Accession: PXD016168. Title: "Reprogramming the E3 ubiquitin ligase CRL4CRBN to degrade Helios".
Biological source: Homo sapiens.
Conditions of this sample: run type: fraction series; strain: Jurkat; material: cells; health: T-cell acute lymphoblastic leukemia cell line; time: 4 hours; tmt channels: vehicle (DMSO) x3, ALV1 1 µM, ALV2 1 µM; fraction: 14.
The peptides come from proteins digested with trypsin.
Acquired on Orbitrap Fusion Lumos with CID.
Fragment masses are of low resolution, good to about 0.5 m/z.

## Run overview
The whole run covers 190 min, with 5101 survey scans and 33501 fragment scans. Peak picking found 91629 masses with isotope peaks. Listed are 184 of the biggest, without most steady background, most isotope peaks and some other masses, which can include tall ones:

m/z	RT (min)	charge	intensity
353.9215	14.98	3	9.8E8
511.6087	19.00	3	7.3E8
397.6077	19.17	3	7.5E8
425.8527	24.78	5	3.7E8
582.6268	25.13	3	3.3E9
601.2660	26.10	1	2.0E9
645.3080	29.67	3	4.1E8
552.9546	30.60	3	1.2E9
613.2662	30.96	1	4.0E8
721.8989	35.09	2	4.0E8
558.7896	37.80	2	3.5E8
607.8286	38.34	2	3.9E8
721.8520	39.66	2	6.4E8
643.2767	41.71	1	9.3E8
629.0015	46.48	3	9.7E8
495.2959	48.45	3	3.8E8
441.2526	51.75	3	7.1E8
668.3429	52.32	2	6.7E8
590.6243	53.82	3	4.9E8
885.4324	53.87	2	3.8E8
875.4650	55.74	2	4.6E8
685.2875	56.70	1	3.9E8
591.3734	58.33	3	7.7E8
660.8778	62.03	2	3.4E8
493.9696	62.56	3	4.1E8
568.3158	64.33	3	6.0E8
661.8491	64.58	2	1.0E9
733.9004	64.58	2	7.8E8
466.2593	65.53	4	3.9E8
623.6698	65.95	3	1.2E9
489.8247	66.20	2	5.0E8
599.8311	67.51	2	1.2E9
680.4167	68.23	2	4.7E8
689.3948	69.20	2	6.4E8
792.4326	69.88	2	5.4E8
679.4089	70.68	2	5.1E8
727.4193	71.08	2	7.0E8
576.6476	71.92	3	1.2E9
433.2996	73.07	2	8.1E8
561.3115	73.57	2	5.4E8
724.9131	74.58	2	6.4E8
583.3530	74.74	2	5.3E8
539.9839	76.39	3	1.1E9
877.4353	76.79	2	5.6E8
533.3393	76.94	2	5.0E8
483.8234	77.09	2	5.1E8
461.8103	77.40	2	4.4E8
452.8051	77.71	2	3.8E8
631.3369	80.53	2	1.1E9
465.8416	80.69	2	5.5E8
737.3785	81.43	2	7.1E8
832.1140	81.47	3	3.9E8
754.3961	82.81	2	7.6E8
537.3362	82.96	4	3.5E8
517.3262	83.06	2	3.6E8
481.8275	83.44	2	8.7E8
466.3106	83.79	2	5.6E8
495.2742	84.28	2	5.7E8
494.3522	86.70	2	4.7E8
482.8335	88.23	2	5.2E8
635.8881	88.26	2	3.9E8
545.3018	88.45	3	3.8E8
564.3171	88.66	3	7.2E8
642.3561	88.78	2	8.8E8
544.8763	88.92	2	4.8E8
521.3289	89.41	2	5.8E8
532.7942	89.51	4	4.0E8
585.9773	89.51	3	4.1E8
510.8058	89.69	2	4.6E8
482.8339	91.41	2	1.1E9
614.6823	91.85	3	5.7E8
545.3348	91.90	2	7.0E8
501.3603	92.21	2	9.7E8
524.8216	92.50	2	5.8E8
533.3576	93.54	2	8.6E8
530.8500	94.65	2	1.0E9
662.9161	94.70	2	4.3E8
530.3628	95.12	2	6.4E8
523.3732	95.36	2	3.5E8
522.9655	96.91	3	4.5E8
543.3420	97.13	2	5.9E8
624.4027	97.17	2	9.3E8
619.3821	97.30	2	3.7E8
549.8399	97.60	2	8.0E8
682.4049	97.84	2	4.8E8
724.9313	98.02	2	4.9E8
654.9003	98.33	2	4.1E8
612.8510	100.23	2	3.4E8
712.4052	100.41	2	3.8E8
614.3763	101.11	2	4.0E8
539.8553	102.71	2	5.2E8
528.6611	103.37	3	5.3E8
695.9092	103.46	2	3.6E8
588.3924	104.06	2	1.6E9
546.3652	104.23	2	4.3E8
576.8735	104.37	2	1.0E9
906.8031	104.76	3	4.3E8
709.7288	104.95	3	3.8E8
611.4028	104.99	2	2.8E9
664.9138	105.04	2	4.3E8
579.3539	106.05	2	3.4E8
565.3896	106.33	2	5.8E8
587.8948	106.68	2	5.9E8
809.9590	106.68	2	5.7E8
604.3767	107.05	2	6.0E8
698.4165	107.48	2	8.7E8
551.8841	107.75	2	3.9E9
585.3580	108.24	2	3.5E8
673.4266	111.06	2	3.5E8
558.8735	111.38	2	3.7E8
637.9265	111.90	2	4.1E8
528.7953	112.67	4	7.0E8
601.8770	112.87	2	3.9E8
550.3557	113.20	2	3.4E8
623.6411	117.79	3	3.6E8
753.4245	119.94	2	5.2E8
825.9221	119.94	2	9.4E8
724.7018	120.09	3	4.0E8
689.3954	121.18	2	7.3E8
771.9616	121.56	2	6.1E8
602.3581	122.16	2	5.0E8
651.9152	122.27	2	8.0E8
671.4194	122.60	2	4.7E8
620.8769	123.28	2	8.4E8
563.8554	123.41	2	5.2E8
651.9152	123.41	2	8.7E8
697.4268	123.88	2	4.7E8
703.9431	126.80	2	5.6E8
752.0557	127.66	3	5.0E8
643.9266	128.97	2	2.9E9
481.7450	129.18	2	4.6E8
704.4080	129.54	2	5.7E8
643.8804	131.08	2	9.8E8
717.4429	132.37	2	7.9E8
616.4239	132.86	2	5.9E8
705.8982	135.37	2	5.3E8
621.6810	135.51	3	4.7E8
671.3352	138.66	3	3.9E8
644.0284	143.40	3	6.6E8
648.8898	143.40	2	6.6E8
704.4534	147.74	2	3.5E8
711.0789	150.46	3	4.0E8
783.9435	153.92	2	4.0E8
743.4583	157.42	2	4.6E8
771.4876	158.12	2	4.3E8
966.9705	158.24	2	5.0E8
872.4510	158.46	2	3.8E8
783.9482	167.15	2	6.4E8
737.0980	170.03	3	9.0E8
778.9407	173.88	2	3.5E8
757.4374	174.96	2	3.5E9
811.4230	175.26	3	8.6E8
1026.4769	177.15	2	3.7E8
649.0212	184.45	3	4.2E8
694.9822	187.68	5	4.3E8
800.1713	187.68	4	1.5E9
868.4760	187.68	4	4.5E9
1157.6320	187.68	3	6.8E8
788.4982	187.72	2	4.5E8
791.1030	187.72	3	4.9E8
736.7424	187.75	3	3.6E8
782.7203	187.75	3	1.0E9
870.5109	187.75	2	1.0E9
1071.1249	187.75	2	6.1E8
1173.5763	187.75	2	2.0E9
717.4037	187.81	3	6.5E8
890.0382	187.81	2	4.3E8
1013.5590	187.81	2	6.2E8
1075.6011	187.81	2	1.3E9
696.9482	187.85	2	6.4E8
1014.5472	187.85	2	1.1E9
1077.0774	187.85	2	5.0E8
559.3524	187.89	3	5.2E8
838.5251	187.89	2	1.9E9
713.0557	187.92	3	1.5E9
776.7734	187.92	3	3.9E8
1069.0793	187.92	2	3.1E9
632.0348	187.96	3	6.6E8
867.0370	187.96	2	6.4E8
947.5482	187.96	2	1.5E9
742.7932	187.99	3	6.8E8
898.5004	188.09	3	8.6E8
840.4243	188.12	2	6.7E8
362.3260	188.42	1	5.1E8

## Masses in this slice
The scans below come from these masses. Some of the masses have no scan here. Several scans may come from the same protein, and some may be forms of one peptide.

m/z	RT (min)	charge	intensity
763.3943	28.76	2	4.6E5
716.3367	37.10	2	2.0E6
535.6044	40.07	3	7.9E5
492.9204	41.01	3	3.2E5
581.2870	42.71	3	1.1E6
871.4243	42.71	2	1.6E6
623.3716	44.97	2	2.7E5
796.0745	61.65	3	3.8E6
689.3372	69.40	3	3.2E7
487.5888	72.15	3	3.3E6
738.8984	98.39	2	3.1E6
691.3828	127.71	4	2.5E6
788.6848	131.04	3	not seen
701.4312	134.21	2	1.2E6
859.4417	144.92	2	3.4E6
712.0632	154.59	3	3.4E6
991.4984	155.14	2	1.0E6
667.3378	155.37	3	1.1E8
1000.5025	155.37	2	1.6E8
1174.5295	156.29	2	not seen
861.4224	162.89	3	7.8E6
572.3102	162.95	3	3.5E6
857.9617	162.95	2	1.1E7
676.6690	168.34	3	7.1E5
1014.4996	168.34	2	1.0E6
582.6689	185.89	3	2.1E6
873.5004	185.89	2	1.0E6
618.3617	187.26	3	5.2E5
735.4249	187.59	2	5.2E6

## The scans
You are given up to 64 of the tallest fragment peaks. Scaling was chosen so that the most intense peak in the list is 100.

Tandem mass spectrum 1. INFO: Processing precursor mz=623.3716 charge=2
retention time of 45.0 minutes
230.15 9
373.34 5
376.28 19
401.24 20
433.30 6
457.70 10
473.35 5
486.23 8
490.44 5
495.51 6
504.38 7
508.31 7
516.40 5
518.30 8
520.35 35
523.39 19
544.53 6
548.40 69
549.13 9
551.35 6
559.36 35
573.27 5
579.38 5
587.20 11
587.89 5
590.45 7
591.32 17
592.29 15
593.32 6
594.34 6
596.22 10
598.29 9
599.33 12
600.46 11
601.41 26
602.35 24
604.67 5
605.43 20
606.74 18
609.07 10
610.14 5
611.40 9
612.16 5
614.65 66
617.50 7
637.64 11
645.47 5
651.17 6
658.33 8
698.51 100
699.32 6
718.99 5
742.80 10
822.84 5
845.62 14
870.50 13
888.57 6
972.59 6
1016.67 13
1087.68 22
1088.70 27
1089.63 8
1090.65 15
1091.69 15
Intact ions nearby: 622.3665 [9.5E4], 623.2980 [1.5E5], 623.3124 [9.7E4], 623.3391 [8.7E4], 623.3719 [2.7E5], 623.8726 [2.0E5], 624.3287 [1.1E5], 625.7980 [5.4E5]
Suggested sequence: (tmt)-GNFPPQK(tmt) - 95%
Labelled peaks: 376.28: y1, 504.38: y2, 601.41: y3, 698.51: y4, 845.62: y5, 401.24: b2, 548.40: b3, 645.47: b4, 870.50: b6, 373.34: a2, 520.35: a3, 614.65: precursor-H2O++, 699.32: y4 13C

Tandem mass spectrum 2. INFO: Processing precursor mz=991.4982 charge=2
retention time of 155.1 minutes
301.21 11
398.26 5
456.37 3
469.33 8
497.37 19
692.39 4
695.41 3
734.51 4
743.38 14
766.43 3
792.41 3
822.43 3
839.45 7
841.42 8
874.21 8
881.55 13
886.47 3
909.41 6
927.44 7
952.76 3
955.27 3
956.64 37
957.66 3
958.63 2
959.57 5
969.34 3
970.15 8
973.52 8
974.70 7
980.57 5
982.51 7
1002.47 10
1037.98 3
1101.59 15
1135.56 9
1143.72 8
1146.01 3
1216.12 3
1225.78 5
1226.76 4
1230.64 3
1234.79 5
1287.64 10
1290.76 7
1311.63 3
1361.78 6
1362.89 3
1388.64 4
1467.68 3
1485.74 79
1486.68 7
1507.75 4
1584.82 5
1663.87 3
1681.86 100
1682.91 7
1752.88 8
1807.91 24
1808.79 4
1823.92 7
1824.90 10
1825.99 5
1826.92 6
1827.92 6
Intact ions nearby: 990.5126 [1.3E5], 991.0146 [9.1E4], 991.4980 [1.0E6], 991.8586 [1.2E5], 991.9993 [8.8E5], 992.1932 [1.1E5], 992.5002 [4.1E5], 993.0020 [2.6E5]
Suggested sequence: (tmt)-APVPTGEVYFAD(-h2o)SFDR - 30% / (tmt)-APVPTGEVYFADSFD(-h2o)R - 30% / (tmt)-APVPTGEVYFADS(-h2o)FDR - 25%
Labelled peaks (first sequence): 692.39: y6, 839.45: y7, 1002.47: y8, 1101.59: y9, 1230.64: y10, 1287.64: y11, 1388.64: y12, 1485.74: y13, 743.38: y13++, 1584.82: y14, 1681.86: y15, 841.42: y15++, 301.21: b1, 398.26: b2, 497.37: b3, 695.41: b5, 881.55: b7, 980.57: b8, 1143.72: b9, 1290.76: b10, 1361.78: b11, 1807.91: b15, 822.43: y7-NH3, 1467.68: y13-H2O, 1663.87: y15-H2O, 734.51: b6-H2O, 469.33: a3, 982.51: precursor-H2O++, 1362.89: b11 13C, 1486.68: y13 13C, 1682.91: y15 13C, 1808.79: b15 13C

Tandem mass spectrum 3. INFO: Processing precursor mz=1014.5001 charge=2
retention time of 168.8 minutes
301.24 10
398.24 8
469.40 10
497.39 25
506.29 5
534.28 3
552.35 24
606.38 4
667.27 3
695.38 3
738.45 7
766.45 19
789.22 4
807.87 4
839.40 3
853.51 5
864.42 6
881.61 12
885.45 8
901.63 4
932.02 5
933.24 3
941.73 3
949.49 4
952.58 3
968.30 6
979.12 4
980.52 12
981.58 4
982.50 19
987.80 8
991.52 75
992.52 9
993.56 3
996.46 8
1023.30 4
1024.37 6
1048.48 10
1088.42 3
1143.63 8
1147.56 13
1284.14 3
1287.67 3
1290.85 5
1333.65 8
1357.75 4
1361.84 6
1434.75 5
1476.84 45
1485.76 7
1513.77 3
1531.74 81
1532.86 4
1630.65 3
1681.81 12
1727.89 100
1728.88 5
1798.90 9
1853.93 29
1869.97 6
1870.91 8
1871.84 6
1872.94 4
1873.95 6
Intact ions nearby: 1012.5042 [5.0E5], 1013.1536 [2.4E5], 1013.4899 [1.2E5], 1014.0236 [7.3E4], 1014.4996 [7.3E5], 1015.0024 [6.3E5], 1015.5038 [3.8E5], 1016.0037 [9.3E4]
Suggested sequence: (tmt)-APVPTGEVYFADS(fo)FDR - 85% / none of these - 15%
Labelled peaks: 552.35: y4, 667.27: y5, 738.45: y6, 885.45: y7, 1048.48: y8, 1147.56: y9, 1333.65: y11, 1434.75: y12, 1531.74: y13, 766.45: y13++, 1630.65: y14, 1727.89: y15, 864.42: y15++, 301.24: b1, 398.24: b2, 497.39: b3, 695.38: b5, 881.61: b7, 980.52: b8, 1143.63: b9, 1290.85: b10, 1361.84: b11, 1476.84: b12, 1853.93: b15, 534.28: y4-H2O, 1513.77: y13-H2O, 469.40: a3, 853.51: a7, 952.58: a8, 981.58: b8 13C, 1532.86: y13 13C, 1728.88: y15 13C

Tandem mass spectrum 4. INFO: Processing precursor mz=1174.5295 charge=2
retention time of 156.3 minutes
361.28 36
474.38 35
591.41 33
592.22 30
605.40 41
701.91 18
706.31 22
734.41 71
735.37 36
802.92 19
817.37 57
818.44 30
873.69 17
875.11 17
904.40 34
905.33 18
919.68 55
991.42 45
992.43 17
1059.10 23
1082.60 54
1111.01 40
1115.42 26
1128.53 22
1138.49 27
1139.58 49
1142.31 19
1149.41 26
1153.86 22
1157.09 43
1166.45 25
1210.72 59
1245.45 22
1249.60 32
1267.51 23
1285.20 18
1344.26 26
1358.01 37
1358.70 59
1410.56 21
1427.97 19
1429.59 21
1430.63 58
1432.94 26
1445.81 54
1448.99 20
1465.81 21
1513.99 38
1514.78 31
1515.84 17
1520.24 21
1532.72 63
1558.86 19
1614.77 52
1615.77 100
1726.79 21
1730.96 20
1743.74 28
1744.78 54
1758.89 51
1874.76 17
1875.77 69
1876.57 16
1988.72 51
Suggested sequence: (tmt)-MIMEGQYQFSSPEWDDR - 99%
Labelled peaks: 591.41: y4, 817.37: y6, 904.40: y7, 991.42: y8, 1138.49: y9, 1429.59: y11, 1614.77: y13, 1743.74: y14, 1874.76: y15, 361.28: b1, 474.38: b2, 605.40: b3, 734.41: b4, 919.68: b6, 1082.60: b7, 1210.72: b8, 1726.79: y14-NH3, 706.31: a4 or y11-H2O++, 735.37: b4 13C, 818.44: y6 13C, 905.33: y7 13C, 992.43: y8 13C

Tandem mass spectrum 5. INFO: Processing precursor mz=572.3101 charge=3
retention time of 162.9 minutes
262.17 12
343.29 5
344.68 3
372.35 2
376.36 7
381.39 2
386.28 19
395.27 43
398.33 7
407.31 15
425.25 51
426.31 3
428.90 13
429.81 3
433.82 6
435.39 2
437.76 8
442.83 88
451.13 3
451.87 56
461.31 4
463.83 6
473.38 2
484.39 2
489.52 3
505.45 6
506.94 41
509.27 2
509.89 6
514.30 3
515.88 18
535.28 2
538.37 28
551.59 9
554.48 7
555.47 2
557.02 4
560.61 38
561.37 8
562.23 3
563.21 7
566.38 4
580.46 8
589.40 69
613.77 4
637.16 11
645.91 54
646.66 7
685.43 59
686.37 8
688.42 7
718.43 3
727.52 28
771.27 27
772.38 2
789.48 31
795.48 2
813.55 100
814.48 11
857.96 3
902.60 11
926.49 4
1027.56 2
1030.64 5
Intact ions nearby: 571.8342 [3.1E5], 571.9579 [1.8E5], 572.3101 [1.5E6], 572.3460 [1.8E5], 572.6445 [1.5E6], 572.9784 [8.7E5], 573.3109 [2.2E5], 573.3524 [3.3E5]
Suggested sequence: (tmt)-AC(cam)INTLQFLYSR - 99%
Labelled peaks: 262.17: y2, 425.25: y3, 538.37: y4, 685.43: y5, 343.29: y5++, 813.55: y6, 926.49: y7, 463.83: y7++, 1027.56: y8, 514.30: y8++, 461.31: b2, 688.42: b4, 789.48: b5, 395.27: b5++, 902.60: b6, 451.87: b6++, 1030.64: b7, 515.88: b7++, 589.40: b8++, 645.91: b9++, 727.52: b10++, 771.27: b11++, 795.48: y6-H2O, 442.83: b6-H2O++, 506.94: b7-H2O++, 580.46: b8-H2O++, 637.16: b9-H2O++, 407.31: y6++ or y3-H2O, 426.31: y3 13C, 686.37: y5 13C, 814.48: y6 13C

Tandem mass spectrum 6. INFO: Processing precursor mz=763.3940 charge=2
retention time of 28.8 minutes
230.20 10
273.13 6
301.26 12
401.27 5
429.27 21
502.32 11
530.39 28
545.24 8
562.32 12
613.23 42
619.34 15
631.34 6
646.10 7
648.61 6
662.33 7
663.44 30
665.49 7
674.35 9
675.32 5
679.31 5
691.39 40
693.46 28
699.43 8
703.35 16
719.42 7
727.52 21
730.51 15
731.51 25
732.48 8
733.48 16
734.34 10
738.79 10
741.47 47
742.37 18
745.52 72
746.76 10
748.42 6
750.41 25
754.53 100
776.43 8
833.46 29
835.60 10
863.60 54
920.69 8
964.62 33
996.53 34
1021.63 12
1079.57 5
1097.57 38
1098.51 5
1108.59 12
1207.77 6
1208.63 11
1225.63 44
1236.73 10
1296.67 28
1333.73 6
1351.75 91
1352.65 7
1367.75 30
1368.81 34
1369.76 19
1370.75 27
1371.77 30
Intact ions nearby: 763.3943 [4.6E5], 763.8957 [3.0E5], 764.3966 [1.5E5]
Suggested sequence: (tmt)-AQTYGLTGSQDR - 99%
Labelled peaks: 562.32: y5, 663.44: y6, 776.43: y7, 833.46: y8, 996.53: y9, 1097.57: y10, 1225.63: y11, 613.23: y11++, 301.26: b1, 429.27: b2, 530.39: b3, 693.46: b4, 750.41: b5, 863.60: b6, 964.62: b7, 1021.63: b8, 1108.59: b9, 1236.73: b10, 1351.75: b11, 545.24: y5-NH3, 1079.57: y10-H2O, 1207.77: y11-H2O, 1208.63: y11-NH3, 733.48: b5-NH3, 1333.73: b11-H2O, 502.32: a3, 665.49: a4, 835.60: a6, 754.53: precursor-H2O++, 1098.51: y10 13C, 1352.65: b11 13C

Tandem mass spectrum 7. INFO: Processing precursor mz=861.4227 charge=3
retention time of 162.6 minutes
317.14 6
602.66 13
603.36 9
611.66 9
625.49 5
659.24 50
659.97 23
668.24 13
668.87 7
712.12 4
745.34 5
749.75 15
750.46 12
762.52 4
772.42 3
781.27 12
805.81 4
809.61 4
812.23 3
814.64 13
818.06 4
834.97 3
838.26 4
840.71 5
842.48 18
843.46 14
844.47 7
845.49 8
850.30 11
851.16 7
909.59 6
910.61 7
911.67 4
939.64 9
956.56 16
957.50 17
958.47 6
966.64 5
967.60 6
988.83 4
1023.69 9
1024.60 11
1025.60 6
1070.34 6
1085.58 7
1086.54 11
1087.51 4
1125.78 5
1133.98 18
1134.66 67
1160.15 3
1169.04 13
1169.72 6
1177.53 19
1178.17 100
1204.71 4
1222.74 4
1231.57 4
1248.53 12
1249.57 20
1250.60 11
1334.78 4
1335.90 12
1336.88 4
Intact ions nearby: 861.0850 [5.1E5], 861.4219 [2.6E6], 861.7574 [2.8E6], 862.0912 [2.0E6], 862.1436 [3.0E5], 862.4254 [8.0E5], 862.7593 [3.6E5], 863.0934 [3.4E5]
Suggested sequence: (tmt)-IFQGSFGGPTLYENPHYQSPN - 99%
Labelled peaks: 317.14: y3, 745.34: y6, 842.48: y7, 956.56: y8, 1085.58: y9, 1248.53: y10, 762.52: b5, 909.59: b6, 966.64: b7, 1023.69: b8, 611.66: b10++, 1334.78: b11, 668.24: b11++, 749.75: b12++, 1133.98: b18++, 1177.53: b19++, 939.64: y8-NH3, 1231.57: y10-NH3, 1204.71: b10-NH3, 602.66: b10-H2O++, 659.24: b11-H2O++

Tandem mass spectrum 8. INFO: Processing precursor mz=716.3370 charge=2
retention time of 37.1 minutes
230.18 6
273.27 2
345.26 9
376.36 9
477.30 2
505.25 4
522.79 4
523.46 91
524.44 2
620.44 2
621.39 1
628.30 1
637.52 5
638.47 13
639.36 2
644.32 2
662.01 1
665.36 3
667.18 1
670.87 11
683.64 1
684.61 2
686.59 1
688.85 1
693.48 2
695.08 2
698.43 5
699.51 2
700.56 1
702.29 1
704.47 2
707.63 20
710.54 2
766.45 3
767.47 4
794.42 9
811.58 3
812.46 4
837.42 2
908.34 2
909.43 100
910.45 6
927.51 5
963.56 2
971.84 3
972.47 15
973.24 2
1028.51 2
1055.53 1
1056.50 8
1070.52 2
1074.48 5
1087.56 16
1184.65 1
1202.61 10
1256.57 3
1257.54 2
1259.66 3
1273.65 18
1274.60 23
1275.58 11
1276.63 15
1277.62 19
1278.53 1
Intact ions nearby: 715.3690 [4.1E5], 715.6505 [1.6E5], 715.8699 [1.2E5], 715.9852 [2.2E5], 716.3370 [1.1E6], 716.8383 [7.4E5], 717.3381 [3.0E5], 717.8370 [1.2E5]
Suggested sequence: (tmt)-DC(cam)C(cam)EDFK(tmt) - 99%
Labelled peaks: 376.36: y1, 523.46: y2, 638.47: y3, 767.47: y4, 927.51: y5, 1087.56: y6, 345.26: b1, 505.25: b2, 665.36: b3, 794.42: b4, 909.43: b5, 1056.50: b6, 1070.52: y6-NH3, 766.45: a4, 707.63: precursor-H2O++, 524.44: y2 13C, 639.36: y3 13C

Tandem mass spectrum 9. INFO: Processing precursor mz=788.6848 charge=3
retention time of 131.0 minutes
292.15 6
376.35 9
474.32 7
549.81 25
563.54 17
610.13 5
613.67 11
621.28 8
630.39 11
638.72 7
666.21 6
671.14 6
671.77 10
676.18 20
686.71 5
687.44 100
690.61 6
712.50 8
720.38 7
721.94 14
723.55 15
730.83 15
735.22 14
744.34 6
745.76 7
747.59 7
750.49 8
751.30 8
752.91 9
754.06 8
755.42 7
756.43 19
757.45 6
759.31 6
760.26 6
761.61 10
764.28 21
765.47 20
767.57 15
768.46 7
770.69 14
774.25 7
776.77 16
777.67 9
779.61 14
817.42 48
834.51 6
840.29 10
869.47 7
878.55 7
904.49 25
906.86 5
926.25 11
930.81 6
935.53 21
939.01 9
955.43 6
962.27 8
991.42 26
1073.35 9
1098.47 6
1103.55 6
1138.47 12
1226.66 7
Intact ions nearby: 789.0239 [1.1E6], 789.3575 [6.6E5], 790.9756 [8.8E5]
Relative to scan 4, this peptide measures about 15.99 Da heavier. Shared peaks include scan 4's b2, y6, y7, y8 and y9. Moved by the same mass: that scan's b3 to 621.28, b4 to 750.49, b6 to 935.53, b7 to 1098.47, b8 to 1226.66.
Suggested sequence: (tmt)-MIM(ox)EGQYQFSSPEWDDR - 75% / (tmt)-M(ox)IMEGQYQFSSPEWDDR - 25%
Labelled peaks (first sequence): 720.38: y5, 817.42: y6, 904.49: y7, 991.42: y8, 1138.47: y9, 779.61: y12++, 474.32: b2, 621.28: b3, 750.49: b4, 935.53: b6, 1098.47: b7, 1226.66: b8, 613.67: b8++, 687.44: b9++, 730.83: b10++, 721.94: b10-H2O++, 878.55: b13-H2O++

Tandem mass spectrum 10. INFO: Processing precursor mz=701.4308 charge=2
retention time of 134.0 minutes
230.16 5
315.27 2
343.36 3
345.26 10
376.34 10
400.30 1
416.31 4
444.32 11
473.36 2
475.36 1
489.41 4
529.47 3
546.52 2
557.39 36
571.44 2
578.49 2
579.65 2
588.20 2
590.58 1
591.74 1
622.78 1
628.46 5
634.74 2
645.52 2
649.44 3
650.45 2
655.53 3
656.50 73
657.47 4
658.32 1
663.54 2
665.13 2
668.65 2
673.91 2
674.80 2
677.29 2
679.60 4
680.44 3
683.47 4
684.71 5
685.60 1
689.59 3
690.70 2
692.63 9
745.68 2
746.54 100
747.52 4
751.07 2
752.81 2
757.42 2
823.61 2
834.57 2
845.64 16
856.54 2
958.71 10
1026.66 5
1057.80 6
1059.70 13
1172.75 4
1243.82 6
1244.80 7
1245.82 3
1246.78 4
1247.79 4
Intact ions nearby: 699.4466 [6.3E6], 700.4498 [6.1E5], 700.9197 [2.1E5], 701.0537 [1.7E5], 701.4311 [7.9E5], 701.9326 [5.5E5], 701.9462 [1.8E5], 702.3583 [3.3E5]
Suggested sequence: (tmt)-DVLVPC(cam)LK(tmt) - 99%
Labelled peaks: 376.34: y1, 489.41: y2, 649.44: y3, 746.54: y4, 845.64: y5, 958.71: y6, 1057.80: y7, 345.26: b1, 444.32: b2, 557.39: b3, 656.50: b4, 1026.66: b7, 416.31: a2, 628.46: a4, 692.63: precursor-H2O++, 657.47: b4 13C, 747.52: y4 13C

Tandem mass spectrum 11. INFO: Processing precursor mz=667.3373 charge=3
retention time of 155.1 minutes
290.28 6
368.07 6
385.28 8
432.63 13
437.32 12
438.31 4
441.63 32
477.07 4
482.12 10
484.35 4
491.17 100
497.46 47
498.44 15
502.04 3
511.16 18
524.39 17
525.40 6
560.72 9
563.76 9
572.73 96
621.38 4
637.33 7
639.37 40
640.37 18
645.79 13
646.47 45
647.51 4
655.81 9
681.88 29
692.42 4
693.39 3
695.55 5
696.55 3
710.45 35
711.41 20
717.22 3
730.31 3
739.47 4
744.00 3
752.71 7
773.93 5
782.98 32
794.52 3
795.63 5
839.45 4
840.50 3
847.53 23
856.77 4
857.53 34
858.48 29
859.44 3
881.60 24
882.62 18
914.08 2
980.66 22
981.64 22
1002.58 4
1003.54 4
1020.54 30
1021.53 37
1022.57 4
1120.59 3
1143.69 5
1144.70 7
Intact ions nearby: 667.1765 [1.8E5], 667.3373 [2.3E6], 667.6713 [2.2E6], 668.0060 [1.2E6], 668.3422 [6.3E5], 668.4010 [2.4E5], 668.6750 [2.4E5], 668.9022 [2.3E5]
Relative to scan 3, the neutral mass is about 28.00 Da lighter. The peaks in common include scan 3's b3, b5, b7, b8 and b9. Moved by the same mass: scan 3's y4 to 524.39, y5 to 639.37, y6 to 710.45, y7 to 857.53, y8 to 1020.54.
Suggested sequence: (tmt)-APVPTGEVYFADSFDR - 99%
Labelled peaks: 290.28: y2, 437.32: y3, 524.39: y4, 639.37: y5, 710.45: y6, 857.53: y7, 1020.54: y8, 511.16: y8++, 560.72: y9++, 497.46: b3, 695.55: b5, 881.60: b7, 980.66: b8, 491.17: b8++, 1143.69: b9, 572.73: b9++, 645.79: b10++, 621.38: y5-H2O, 692.42: y6-H2O, 839.45: y7-H2O, 1002.58: y8-H2O, 1003.54: y8-NH3, 482.12: b8-H2O++, 438.31: y3 13C, 498.44: b3 13C, 525.40: y4 13C, 640.37: y5 13C, 696.55: b5 13C, 711.41: y6 13C

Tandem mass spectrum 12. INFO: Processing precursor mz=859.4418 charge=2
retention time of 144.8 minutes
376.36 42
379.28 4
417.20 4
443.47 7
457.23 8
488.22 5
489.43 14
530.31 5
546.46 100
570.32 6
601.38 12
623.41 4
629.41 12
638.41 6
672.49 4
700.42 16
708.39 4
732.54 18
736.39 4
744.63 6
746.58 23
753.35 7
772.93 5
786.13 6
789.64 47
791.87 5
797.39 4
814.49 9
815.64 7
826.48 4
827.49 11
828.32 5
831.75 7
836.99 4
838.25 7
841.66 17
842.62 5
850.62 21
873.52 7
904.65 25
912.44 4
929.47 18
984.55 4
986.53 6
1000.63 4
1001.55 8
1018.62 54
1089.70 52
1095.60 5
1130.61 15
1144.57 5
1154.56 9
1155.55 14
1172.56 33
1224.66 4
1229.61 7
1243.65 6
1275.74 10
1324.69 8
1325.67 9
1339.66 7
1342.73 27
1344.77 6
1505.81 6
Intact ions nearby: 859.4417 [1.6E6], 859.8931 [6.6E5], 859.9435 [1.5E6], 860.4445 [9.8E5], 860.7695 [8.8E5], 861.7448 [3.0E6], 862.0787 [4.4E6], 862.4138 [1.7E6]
Suggested sequence: IVDDWANDGWGLK(tmt) - 99%
Labelled peaks: 376.36: y1, 489.43: y2, 546.46: y3, 732.54: y4, 789.64: y5, 904.65: y6, 1018.62: y7, 1089.70: y8, 1275.74: y9, 638.41: y9++, 1505.81: y11, 753.35: y11++, 629.41: b5, 700.42: b6, 814.49: b7, 929.47: b8, 986.53: b9, 1172.56: b10, 1229.61: b11, 1342.73: b12, 1000.63: y7-H2O, 1001.55: y7-NH3, 797.39: b7-NH3, 912.44: b8-NH3, 1154.56: b10-H2O, 1155.55: b10-NH3, 1324.69: b12-H2O, 1325.67: b12-NH3, 601.38: a5, 672.49: a6, 1144.57: a10, 850.62: precursor-H2O++

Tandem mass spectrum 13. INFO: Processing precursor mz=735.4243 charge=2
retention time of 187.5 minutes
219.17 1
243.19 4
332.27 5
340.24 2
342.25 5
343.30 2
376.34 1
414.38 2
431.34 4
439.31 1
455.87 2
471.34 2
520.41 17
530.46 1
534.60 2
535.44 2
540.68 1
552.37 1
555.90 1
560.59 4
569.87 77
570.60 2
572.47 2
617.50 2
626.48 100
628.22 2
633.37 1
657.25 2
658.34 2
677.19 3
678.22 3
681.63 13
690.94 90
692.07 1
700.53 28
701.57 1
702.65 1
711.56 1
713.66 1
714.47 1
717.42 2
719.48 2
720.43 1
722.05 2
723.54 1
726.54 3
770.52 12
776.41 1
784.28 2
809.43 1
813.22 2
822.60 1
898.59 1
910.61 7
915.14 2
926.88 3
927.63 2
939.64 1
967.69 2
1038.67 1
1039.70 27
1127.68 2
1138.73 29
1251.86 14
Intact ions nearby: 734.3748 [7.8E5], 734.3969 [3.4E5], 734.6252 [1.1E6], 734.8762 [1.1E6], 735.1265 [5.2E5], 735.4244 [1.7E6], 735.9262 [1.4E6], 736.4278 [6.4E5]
Suggested sequence: (tmt)-LAGTQPLEVLEA - 99%
Labelled peaks: 332.27: y3, 431.34: y4, 770.52: y7, 1127.68: y11, 343.30: b1, 471.34: b3, 700.53: b5, 910.61: b7, 1039.70: b8, 1138.73: b9, 1251.86: b10, 726.54: precursor-H2O++, 701.57: b5 13C

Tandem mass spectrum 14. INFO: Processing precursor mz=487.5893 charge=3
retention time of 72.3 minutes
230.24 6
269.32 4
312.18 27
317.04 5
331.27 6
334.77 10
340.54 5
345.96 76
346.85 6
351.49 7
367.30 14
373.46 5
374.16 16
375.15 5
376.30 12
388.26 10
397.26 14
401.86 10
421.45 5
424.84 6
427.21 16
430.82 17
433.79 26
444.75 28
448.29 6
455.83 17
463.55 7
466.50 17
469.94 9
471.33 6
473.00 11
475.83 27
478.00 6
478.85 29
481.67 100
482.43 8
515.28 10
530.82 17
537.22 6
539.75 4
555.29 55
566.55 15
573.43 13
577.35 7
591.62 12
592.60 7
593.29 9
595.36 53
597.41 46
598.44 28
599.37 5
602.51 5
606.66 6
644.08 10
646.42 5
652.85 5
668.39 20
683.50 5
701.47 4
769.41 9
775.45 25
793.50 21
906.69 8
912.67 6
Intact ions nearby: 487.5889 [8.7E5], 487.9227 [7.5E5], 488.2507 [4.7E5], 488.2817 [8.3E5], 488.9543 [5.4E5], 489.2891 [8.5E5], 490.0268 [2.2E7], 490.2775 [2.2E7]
Suggested sequence: (tmt)-MSFPTLQDHR - 99%
Labelled peaks: 312.18: y2, 427.21: y3, 555.29: y4, 668.39: y5, 334.77: y5++, 769.41: y6, 433.79: y7++, 448.29: b2, 595.36: b3, 793.50: b5, 397.26: b5++, 644.08: b9++, 537.22: y4-H2O, 577.35: b3-H2O, 775.45: b5-H2O, 388.26: b5-H2O++, 444.75: b6-H2O++, 566.55: b8-H2O++, 481.67: precursor-H2O+++

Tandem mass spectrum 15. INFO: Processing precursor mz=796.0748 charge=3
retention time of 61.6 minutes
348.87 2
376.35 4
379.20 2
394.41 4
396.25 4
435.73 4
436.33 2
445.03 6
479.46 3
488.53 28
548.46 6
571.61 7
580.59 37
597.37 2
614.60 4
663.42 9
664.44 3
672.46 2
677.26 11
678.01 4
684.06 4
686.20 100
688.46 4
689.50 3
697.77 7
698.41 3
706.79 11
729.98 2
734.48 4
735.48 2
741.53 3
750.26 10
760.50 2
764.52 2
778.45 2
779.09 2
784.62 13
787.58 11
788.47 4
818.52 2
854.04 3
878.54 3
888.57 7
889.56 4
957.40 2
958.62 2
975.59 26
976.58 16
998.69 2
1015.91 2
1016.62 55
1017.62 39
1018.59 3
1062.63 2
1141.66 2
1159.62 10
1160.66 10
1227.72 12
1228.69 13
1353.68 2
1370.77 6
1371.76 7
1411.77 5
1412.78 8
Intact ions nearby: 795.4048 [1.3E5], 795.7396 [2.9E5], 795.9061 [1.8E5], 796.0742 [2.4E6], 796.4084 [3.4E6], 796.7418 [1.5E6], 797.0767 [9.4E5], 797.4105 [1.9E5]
Suggested sequence: (tmt)-ALNC(cam)VTQPNPSPGSADGDK(tmt) - 99%
Labelled peaks: 376.35: y1, 548.46: y3, 663.42: y4, 734.48: y5, 878.54: y7, 975.59: y8, 488.53: y8++, 1062.63: y9, 1159.62: y10, 580.59: y10++, 1370.77: y12, 686.20: y12++, 750.26: y13++, 688.46: b4, 787.58: b5, 888.57: b6, 1016.62: b7, 1227.72: b9, 614.60: b9++, 1411.77: b11, 706.79: b11++, 1141.66: y10-H2O, 664.44: y4 13C, 735.48: y5 13C, 788.47: b5 13C, 889.56: b6 13C, 976.58: y8 13C, 1017.62: b7 13C

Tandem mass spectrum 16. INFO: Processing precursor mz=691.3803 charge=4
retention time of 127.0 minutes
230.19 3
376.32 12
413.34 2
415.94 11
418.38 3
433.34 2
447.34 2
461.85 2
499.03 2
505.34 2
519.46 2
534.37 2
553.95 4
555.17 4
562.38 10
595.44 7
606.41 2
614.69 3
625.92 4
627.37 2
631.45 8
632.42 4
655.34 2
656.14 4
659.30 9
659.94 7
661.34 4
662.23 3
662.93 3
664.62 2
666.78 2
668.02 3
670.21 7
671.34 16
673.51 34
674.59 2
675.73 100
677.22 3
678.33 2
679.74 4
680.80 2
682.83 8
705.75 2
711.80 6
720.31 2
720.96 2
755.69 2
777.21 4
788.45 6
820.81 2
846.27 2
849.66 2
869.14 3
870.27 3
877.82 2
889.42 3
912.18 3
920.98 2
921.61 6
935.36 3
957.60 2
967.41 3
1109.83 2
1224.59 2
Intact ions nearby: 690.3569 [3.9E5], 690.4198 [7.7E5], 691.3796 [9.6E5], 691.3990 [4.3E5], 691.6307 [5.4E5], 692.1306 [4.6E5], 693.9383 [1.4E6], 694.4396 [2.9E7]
Suggested sequence: (tmt)-K(tmt)QDLYM(ox)WLSNSPHGPSAK(tmt) - 99%
Labelled peaks: 376.32: y1, 447.34: y2, 534.37: y3, 631.45: y4, 562.38: y9++, 755.69: y12++, 415.94: b3++, 627.37: b6++, 671.34: y5-NH3, 632.42: y4 13C

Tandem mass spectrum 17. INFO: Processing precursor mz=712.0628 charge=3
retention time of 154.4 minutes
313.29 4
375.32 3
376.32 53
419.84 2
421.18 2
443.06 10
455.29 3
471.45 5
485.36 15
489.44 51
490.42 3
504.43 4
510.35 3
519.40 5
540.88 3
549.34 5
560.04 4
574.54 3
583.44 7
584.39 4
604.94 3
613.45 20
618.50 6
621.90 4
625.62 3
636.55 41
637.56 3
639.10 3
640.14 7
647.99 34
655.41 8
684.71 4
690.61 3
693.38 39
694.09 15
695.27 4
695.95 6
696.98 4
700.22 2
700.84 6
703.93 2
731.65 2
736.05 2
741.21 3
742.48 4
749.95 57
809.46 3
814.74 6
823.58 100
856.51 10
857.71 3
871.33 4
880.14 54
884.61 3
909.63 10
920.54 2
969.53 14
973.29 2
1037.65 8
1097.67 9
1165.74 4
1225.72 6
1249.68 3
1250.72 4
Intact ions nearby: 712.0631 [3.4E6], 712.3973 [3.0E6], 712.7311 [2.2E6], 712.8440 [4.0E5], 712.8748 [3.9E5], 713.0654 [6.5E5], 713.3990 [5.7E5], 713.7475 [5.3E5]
Suggested sequence: (tmt)-GPEAASNIQQC(cam)LFLK(tmt) - 99%
Labelled peaks: 376.32: y1, 489.44: y2, 636.55: y3, 375.32: y4++, 909.63: y5, 1037.65: y6, 519.40: y6++, 1165.74: y7, 583.44: y7++, 640.14: y8++, 655.41: b5, 742.48: b6, 856.51: b7, 969.53: b8, 1097.67: b9, 549.34: b9++, 1225.72: b10, 613.45: b10++, 693.38: b11++, 749.95: b12++, 823.58: b13++, 880.14: b14++, 471.45: y2-H2O, 618.50: y3-H2O, 485.36: a3 or b8++, 490.42: y2 13C, 637.56: y3 13C, 857.71: b7 13C

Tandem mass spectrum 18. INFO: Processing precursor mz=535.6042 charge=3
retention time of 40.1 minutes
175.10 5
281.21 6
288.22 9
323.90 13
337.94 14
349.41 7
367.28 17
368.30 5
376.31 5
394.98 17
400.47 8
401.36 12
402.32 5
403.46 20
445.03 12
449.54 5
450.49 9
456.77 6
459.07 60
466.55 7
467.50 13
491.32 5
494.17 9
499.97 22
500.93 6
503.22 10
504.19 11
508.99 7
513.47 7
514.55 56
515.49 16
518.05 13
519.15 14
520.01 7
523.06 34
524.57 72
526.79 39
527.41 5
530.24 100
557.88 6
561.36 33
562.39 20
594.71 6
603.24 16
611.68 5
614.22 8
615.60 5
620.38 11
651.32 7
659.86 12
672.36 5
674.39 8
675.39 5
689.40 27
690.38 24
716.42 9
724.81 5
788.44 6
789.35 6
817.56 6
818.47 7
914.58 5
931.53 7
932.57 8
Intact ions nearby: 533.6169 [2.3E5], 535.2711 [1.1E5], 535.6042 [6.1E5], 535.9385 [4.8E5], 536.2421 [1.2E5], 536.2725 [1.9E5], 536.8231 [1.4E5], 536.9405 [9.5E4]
Suggested sequence: (tmt)-HFC(cam)NQQC(cam)LLR - 99%
Labelled peaks: 175.10: y1, 288.22: y2, 401.36: y3, 561.36: y4, 281.21: y4++, 689.40: y5, 817.56: y6, 931.53: y7, 367.28: b1, 674.39: b3, 337.94: b3++, 788.44: b4, 394.98: b4++, 459.07: b5++, 523.06: b6++, 603.24: b7++, 672.36: y5-NH3, 368.30: b1 13C

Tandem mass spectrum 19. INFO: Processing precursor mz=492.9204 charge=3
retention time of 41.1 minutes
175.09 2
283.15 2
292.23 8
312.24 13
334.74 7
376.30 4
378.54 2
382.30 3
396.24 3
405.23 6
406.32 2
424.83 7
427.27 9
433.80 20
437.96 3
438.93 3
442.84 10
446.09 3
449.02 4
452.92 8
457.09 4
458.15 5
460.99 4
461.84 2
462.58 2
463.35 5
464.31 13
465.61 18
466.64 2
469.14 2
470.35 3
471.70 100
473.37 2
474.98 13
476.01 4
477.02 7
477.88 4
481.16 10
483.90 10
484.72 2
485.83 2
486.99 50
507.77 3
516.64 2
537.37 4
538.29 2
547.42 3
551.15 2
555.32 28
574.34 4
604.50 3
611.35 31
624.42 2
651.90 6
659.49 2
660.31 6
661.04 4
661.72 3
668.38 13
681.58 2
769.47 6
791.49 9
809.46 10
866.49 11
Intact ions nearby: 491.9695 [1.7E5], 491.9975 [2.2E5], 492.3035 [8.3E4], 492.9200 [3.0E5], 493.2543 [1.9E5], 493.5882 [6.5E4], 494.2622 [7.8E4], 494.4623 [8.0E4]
Against scan 14, this peptide measures about 15.99 Da heavier. Shared peaks include that scan's y2, y3, y4, y5, y5++, y6 and y7++. Shifted by that mass, divided by the ion's charge: scan 14's b2 to 464.31, b3 to 611.35, b5 to 809.46, b5++ to 405.23, b9++ to 651.90.
Suggested sequence: (tmt)-M(ox)SFPTLQDHR - 99%
Labelled peaks: 175.09: y1, 312.24: y2, 427.27: y3, 555.32: y4, 668.38: y5, 334.74: y5++, 769.47: y6, 866.49: y7, 433.80: y7++, 464.31: b2, 611.35: b3, 809.46: b5, 405.23: b5++, 651.90: b9++, 791.49: b5-H2O, 452.92: b6-H2O++, 486.99: precursor-H2O+++

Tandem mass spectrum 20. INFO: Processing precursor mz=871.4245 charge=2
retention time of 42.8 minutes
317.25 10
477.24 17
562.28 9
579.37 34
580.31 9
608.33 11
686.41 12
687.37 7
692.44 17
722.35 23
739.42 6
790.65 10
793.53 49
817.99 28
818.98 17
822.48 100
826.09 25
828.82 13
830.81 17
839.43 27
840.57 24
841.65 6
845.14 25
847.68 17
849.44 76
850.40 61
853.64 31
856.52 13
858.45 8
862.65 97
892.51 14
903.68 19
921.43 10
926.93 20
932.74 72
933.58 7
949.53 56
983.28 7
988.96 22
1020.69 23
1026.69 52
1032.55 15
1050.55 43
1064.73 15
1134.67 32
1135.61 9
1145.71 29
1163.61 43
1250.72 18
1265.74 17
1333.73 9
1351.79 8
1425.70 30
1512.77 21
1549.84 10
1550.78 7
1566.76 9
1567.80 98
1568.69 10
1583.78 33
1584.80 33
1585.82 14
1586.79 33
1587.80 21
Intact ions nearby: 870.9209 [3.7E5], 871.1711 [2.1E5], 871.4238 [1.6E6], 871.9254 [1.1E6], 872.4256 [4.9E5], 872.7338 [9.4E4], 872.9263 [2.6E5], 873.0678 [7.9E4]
Suggested sequence: (tmt)-SC(cam)MNQVTISTTDR - 99%
Labelled peaks: 579.37: y5, 692.44: y6, 793.53: y7, 892.51: y8, 1020.69: y9, 1134.67: y10, 1265.74: y11, 1425.70: y12, 317.25: b1, 477.24: b2, 608.33: b3, 722.35: b4, 949.53: b6, 1050.55: b7, 1163.61: b8, 1250.72: b9, 1351.79: b10, 1567.80: b12, 562.28: y5-NH3, 1032.55: b7-H2O, 1145.71: b8-H2O, 1333.73: b10-H2O, 1549.84: b12-H2O, 822.48: a5, 862.65: precursor-H2O++, 1135.61: y10 13C, 1568.69: b12 13C

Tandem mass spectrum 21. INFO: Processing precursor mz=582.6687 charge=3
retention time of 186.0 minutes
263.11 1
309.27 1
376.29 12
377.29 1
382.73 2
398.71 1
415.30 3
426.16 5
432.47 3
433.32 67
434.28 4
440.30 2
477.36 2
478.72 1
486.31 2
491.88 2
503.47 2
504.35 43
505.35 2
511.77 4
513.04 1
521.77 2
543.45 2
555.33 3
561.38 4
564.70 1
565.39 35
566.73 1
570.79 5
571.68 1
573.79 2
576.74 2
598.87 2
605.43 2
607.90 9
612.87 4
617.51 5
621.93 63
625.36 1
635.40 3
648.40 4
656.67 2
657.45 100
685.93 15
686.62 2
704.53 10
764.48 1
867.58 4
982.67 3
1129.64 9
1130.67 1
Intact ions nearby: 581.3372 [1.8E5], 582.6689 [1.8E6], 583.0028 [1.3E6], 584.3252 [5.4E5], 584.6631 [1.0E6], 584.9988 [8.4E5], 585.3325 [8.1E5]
Suggested sequence: (tmt)-VLYVYDM(ox)LAGK(tmt) - 99%
Labelled peaks: 376.29: y1, 433.32: y2, 504.35: y3, 617.51: y4, 764.48: y5, 382.73: y5++, 440.30: y6++, 521.77: y7++, 605.43: b3, 704.53: b4, 867.58: b5, 982.67: b6, 1129.64: b7, 565.39: b7++, 621.93: b8++, 657.45: b9++, 685.93: b10++, 415.30: y2-H2O, 486.31: y3-H2O, 612.87: b8-H2O++, 648.40: b9-H2O++, 576.74: precursor-H2O+++, 377.29: y1 13C, 505.35: y3 13C, 1130.67: b7 13C

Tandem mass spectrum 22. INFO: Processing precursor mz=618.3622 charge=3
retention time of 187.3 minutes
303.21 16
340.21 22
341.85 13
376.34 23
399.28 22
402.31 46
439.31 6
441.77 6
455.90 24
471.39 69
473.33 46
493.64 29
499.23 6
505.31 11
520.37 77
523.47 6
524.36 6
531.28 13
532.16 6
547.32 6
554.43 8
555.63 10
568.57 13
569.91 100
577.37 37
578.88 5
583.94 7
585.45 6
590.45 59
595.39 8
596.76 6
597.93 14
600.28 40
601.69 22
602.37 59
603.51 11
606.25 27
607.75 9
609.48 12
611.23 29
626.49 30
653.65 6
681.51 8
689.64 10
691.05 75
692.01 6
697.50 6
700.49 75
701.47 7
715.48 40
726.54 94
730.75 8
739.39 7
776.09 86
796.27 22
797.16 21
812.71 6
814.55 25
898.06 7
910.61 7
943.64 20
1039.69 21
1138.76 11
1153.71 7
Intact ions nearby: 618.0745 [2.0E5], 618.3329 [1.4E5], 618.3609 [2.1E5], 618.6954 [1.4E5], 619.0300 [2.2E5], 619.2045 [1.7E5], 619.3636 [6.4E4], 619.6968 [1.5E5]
Compared with scan 13, the neutral mass is about 383.23 Da heavier. Recurring here: that scan's b3, b5, b7, b8 and b9. Shifted by that mass: scan 13's y3 to 715.48 (y6 here), y4 to 814.55 (y7 here), y7 to 1153.71 (y10 here).
Suggested sequence: (tmt)-LAGTQPLEVLEAVQR - 99%
Labelled peaks: 303.21: y2, 402.31: y3, 473.33: y4, 602.37: y5, 715.48: y6, 814.55: y7, 943.64: y8, 1153.71: y10, 577.37: y10++, 471.39: b3, 700.49: b5, 910.61: b7, 455.90: b7++, 1039.69: b8, 520.37: b8++, 1138.76: b9, 569.91: b9++, 626.49: b10++, 691.05: b11++, 726.54: b12++, 776.09: b13++, 585.45: y5-NH3, 697.50: y6-H2O, 568.57: y10-H2O++, 554.43: b4-H2O, 603.51: y5 13C, 701.47: b5 13C

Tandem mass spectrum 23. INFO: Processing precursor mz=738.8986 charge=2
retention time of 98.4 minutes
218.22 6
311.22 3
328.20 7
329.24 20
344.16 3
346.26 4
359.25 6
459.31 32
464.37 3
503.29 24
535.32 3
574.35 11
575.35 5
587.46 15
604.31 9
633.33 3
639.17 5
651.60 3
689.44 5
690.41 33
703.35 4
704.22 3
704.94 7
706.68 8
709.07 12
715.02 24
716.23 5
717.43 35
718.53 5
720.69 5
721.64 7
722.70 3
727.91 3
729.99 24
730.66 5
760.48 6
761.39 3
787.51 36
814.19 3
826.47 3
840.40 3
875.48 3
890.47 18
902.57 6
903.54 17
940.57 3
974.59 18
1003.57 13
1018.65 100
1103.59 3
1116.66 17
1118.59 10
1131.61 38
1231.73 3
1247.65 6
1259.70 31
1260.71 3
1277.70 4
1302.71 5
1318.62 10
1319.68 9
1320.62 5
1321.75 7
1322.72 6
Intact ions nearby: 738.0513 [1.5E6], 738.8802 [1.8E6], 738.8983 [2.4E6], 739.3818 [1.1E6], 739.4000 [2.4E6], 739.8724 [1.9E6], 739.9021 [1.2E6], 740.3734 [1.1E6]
Suggested sequence: (tmt)-NIPPHDDRGAR - 99%
Labelled peaks: 459.31: y4, 574.35: y5, 689.44: y6, 826.47: y7, 344.16: b1, 651.60: b4, 903.54: b6, 1018.65: b7, 1231.73: b9, 1302.71: b10, 1003.57: y9-NH3, 1116.66: y10-NH3, 633.33: b4-H2O, 760.48: a5, 875.48: a6, 729.99: precursor-H2O++, 575.35: y5 13C

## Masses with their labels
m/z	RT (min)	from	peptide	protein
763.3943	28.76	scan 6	(tmt)-AQTYGLTGSQDR	UBA1
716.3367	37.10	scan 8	(tmt)-DC(cam)C(cam)EDFK(tmt)	ZMYM3
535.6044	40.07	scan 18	(tmt)-HFC(cam)NQQC(cam)LLR	ZMYM3
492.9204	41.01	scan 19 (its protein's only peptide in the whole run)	(tmt)-M(ox)SFPTLQDHR	ZBTB40 (rests on one peptide)
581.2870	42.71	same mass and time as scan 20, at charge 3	(tmt)-SC(cam)MNQVTISTTDR	CHEK1
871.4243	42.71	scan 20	(tmt)-SC(cam)MNQVTISTTDR	CHEK1
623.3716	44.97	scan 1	(tmt)-GNFPPQK(tmt)	UTP18
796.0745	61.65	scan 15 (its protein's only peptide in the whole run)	(tmt)-ALNC(cam)VTQPNPSPGSADGDK(tmt)	SREBF1 (rests on one peptide)
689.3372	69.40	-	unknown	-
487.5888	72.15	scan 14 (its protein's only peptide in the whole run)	(tmt)-MSFPTLQDHR	ZBTB40 (rests on one peptide)
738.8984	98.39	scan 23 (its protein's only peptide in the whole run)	(tmt)-NIPPHDDRGAR	RICTOR (rests on one peptide)
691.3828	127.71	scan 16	(tmt)-K(tmt)QDLYM(ox)WLSNSPHGPSAK(tmt)	BRIX1
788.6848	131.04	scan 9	(tmt)-MIM(ox)EGQYQFSSPEWDDR (site uncertain)	PHKG2
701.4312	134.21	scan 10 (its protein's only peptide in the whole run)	(tmt)-DVLVPC(cam)LK(tmt)	NBR1 (rests on one peptide)
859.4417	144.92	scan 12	IVDDWANDGWGLK(tmt)	CANX
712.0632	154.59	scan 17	(tmt)-GPEAASNIQQC(cam)LFLK(tmt)	TRIM32
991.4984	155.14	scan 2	(tmt)-APVPTGEVYFAD(-h2o)SFDR (site uncertain)	CANX
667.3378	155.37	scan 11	(tmt)-APVPTGEVYFADSFDR	CANX
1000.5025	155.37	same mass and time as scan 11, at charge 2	(tmt)-APVPTGEVYFADSFDR	CANX
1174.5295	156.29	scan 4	(tmt)-MIMEGQYQFSSPEWDDR	PHKG2
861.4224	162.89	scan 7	(tmt)-IFQGSFGGPTLYENPHYQSPN	BRIX1
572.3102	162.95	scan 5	(tmt)-AC(cam)INTLQFLYSR	CHTF18
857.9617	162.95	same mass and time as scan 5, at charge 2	(tmt)-AC(cam)INTLQFLYSR	CHTF18
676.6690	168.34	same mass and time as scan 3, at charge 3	(tmt)-APVPTGEVYFADS(fo)FDR	CANX
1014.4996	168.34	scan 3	(tmt)-APVPTGEVYFADS(fo)FDR	CANX
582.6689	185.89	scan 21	(tmt)-VLYVYDM(ox)LAGK(tmt)	UTP18
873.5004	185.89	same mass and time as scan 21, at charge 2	(tmt)-VLYVYDM(ox)LAGK(tmt)	UTP18
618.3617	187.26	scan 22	(tmt)-LAGTQPLEVLEAVQR	UBA1
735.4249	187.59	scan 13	(tmt)-LAGTQPLEVLEA	UBA1

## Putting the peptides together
- Scans 1 and 21: 2 peptides of U3 small nucleolar RNA-associated protein 18 homolog (UTP18, Q9Y5J1). These scans cover residues 132-138 and 319-329 of its 556 residues.
- Scans 2, 3, 11 and 12: 2 peptides of Calnexin (CANX, P27824). These scans cover residues 62-77 and 446-458 of its 592 residues.
- Scans 6, 13 and 22: 3 peptides of Ubiquitin-like modifier-activating enzyme 1 (UBA1, P22314). These scans cover residues 679-693 and 773-784 of its 1058 residues.
- Scans 7 and 16: 2 peptides of Ribosome biogenesis protein BRX1 homolog (BRIX1, Q8TDN6). These scans cover residues 123-140 and 243-263 of its 353 residues.
- Scans 8 and 18: 2 peptides of Zinc finger MYM-type protein 3 (ZMYM3, Q14202). These scans cover residues 618-624 and 741-750 of its 1370 residues.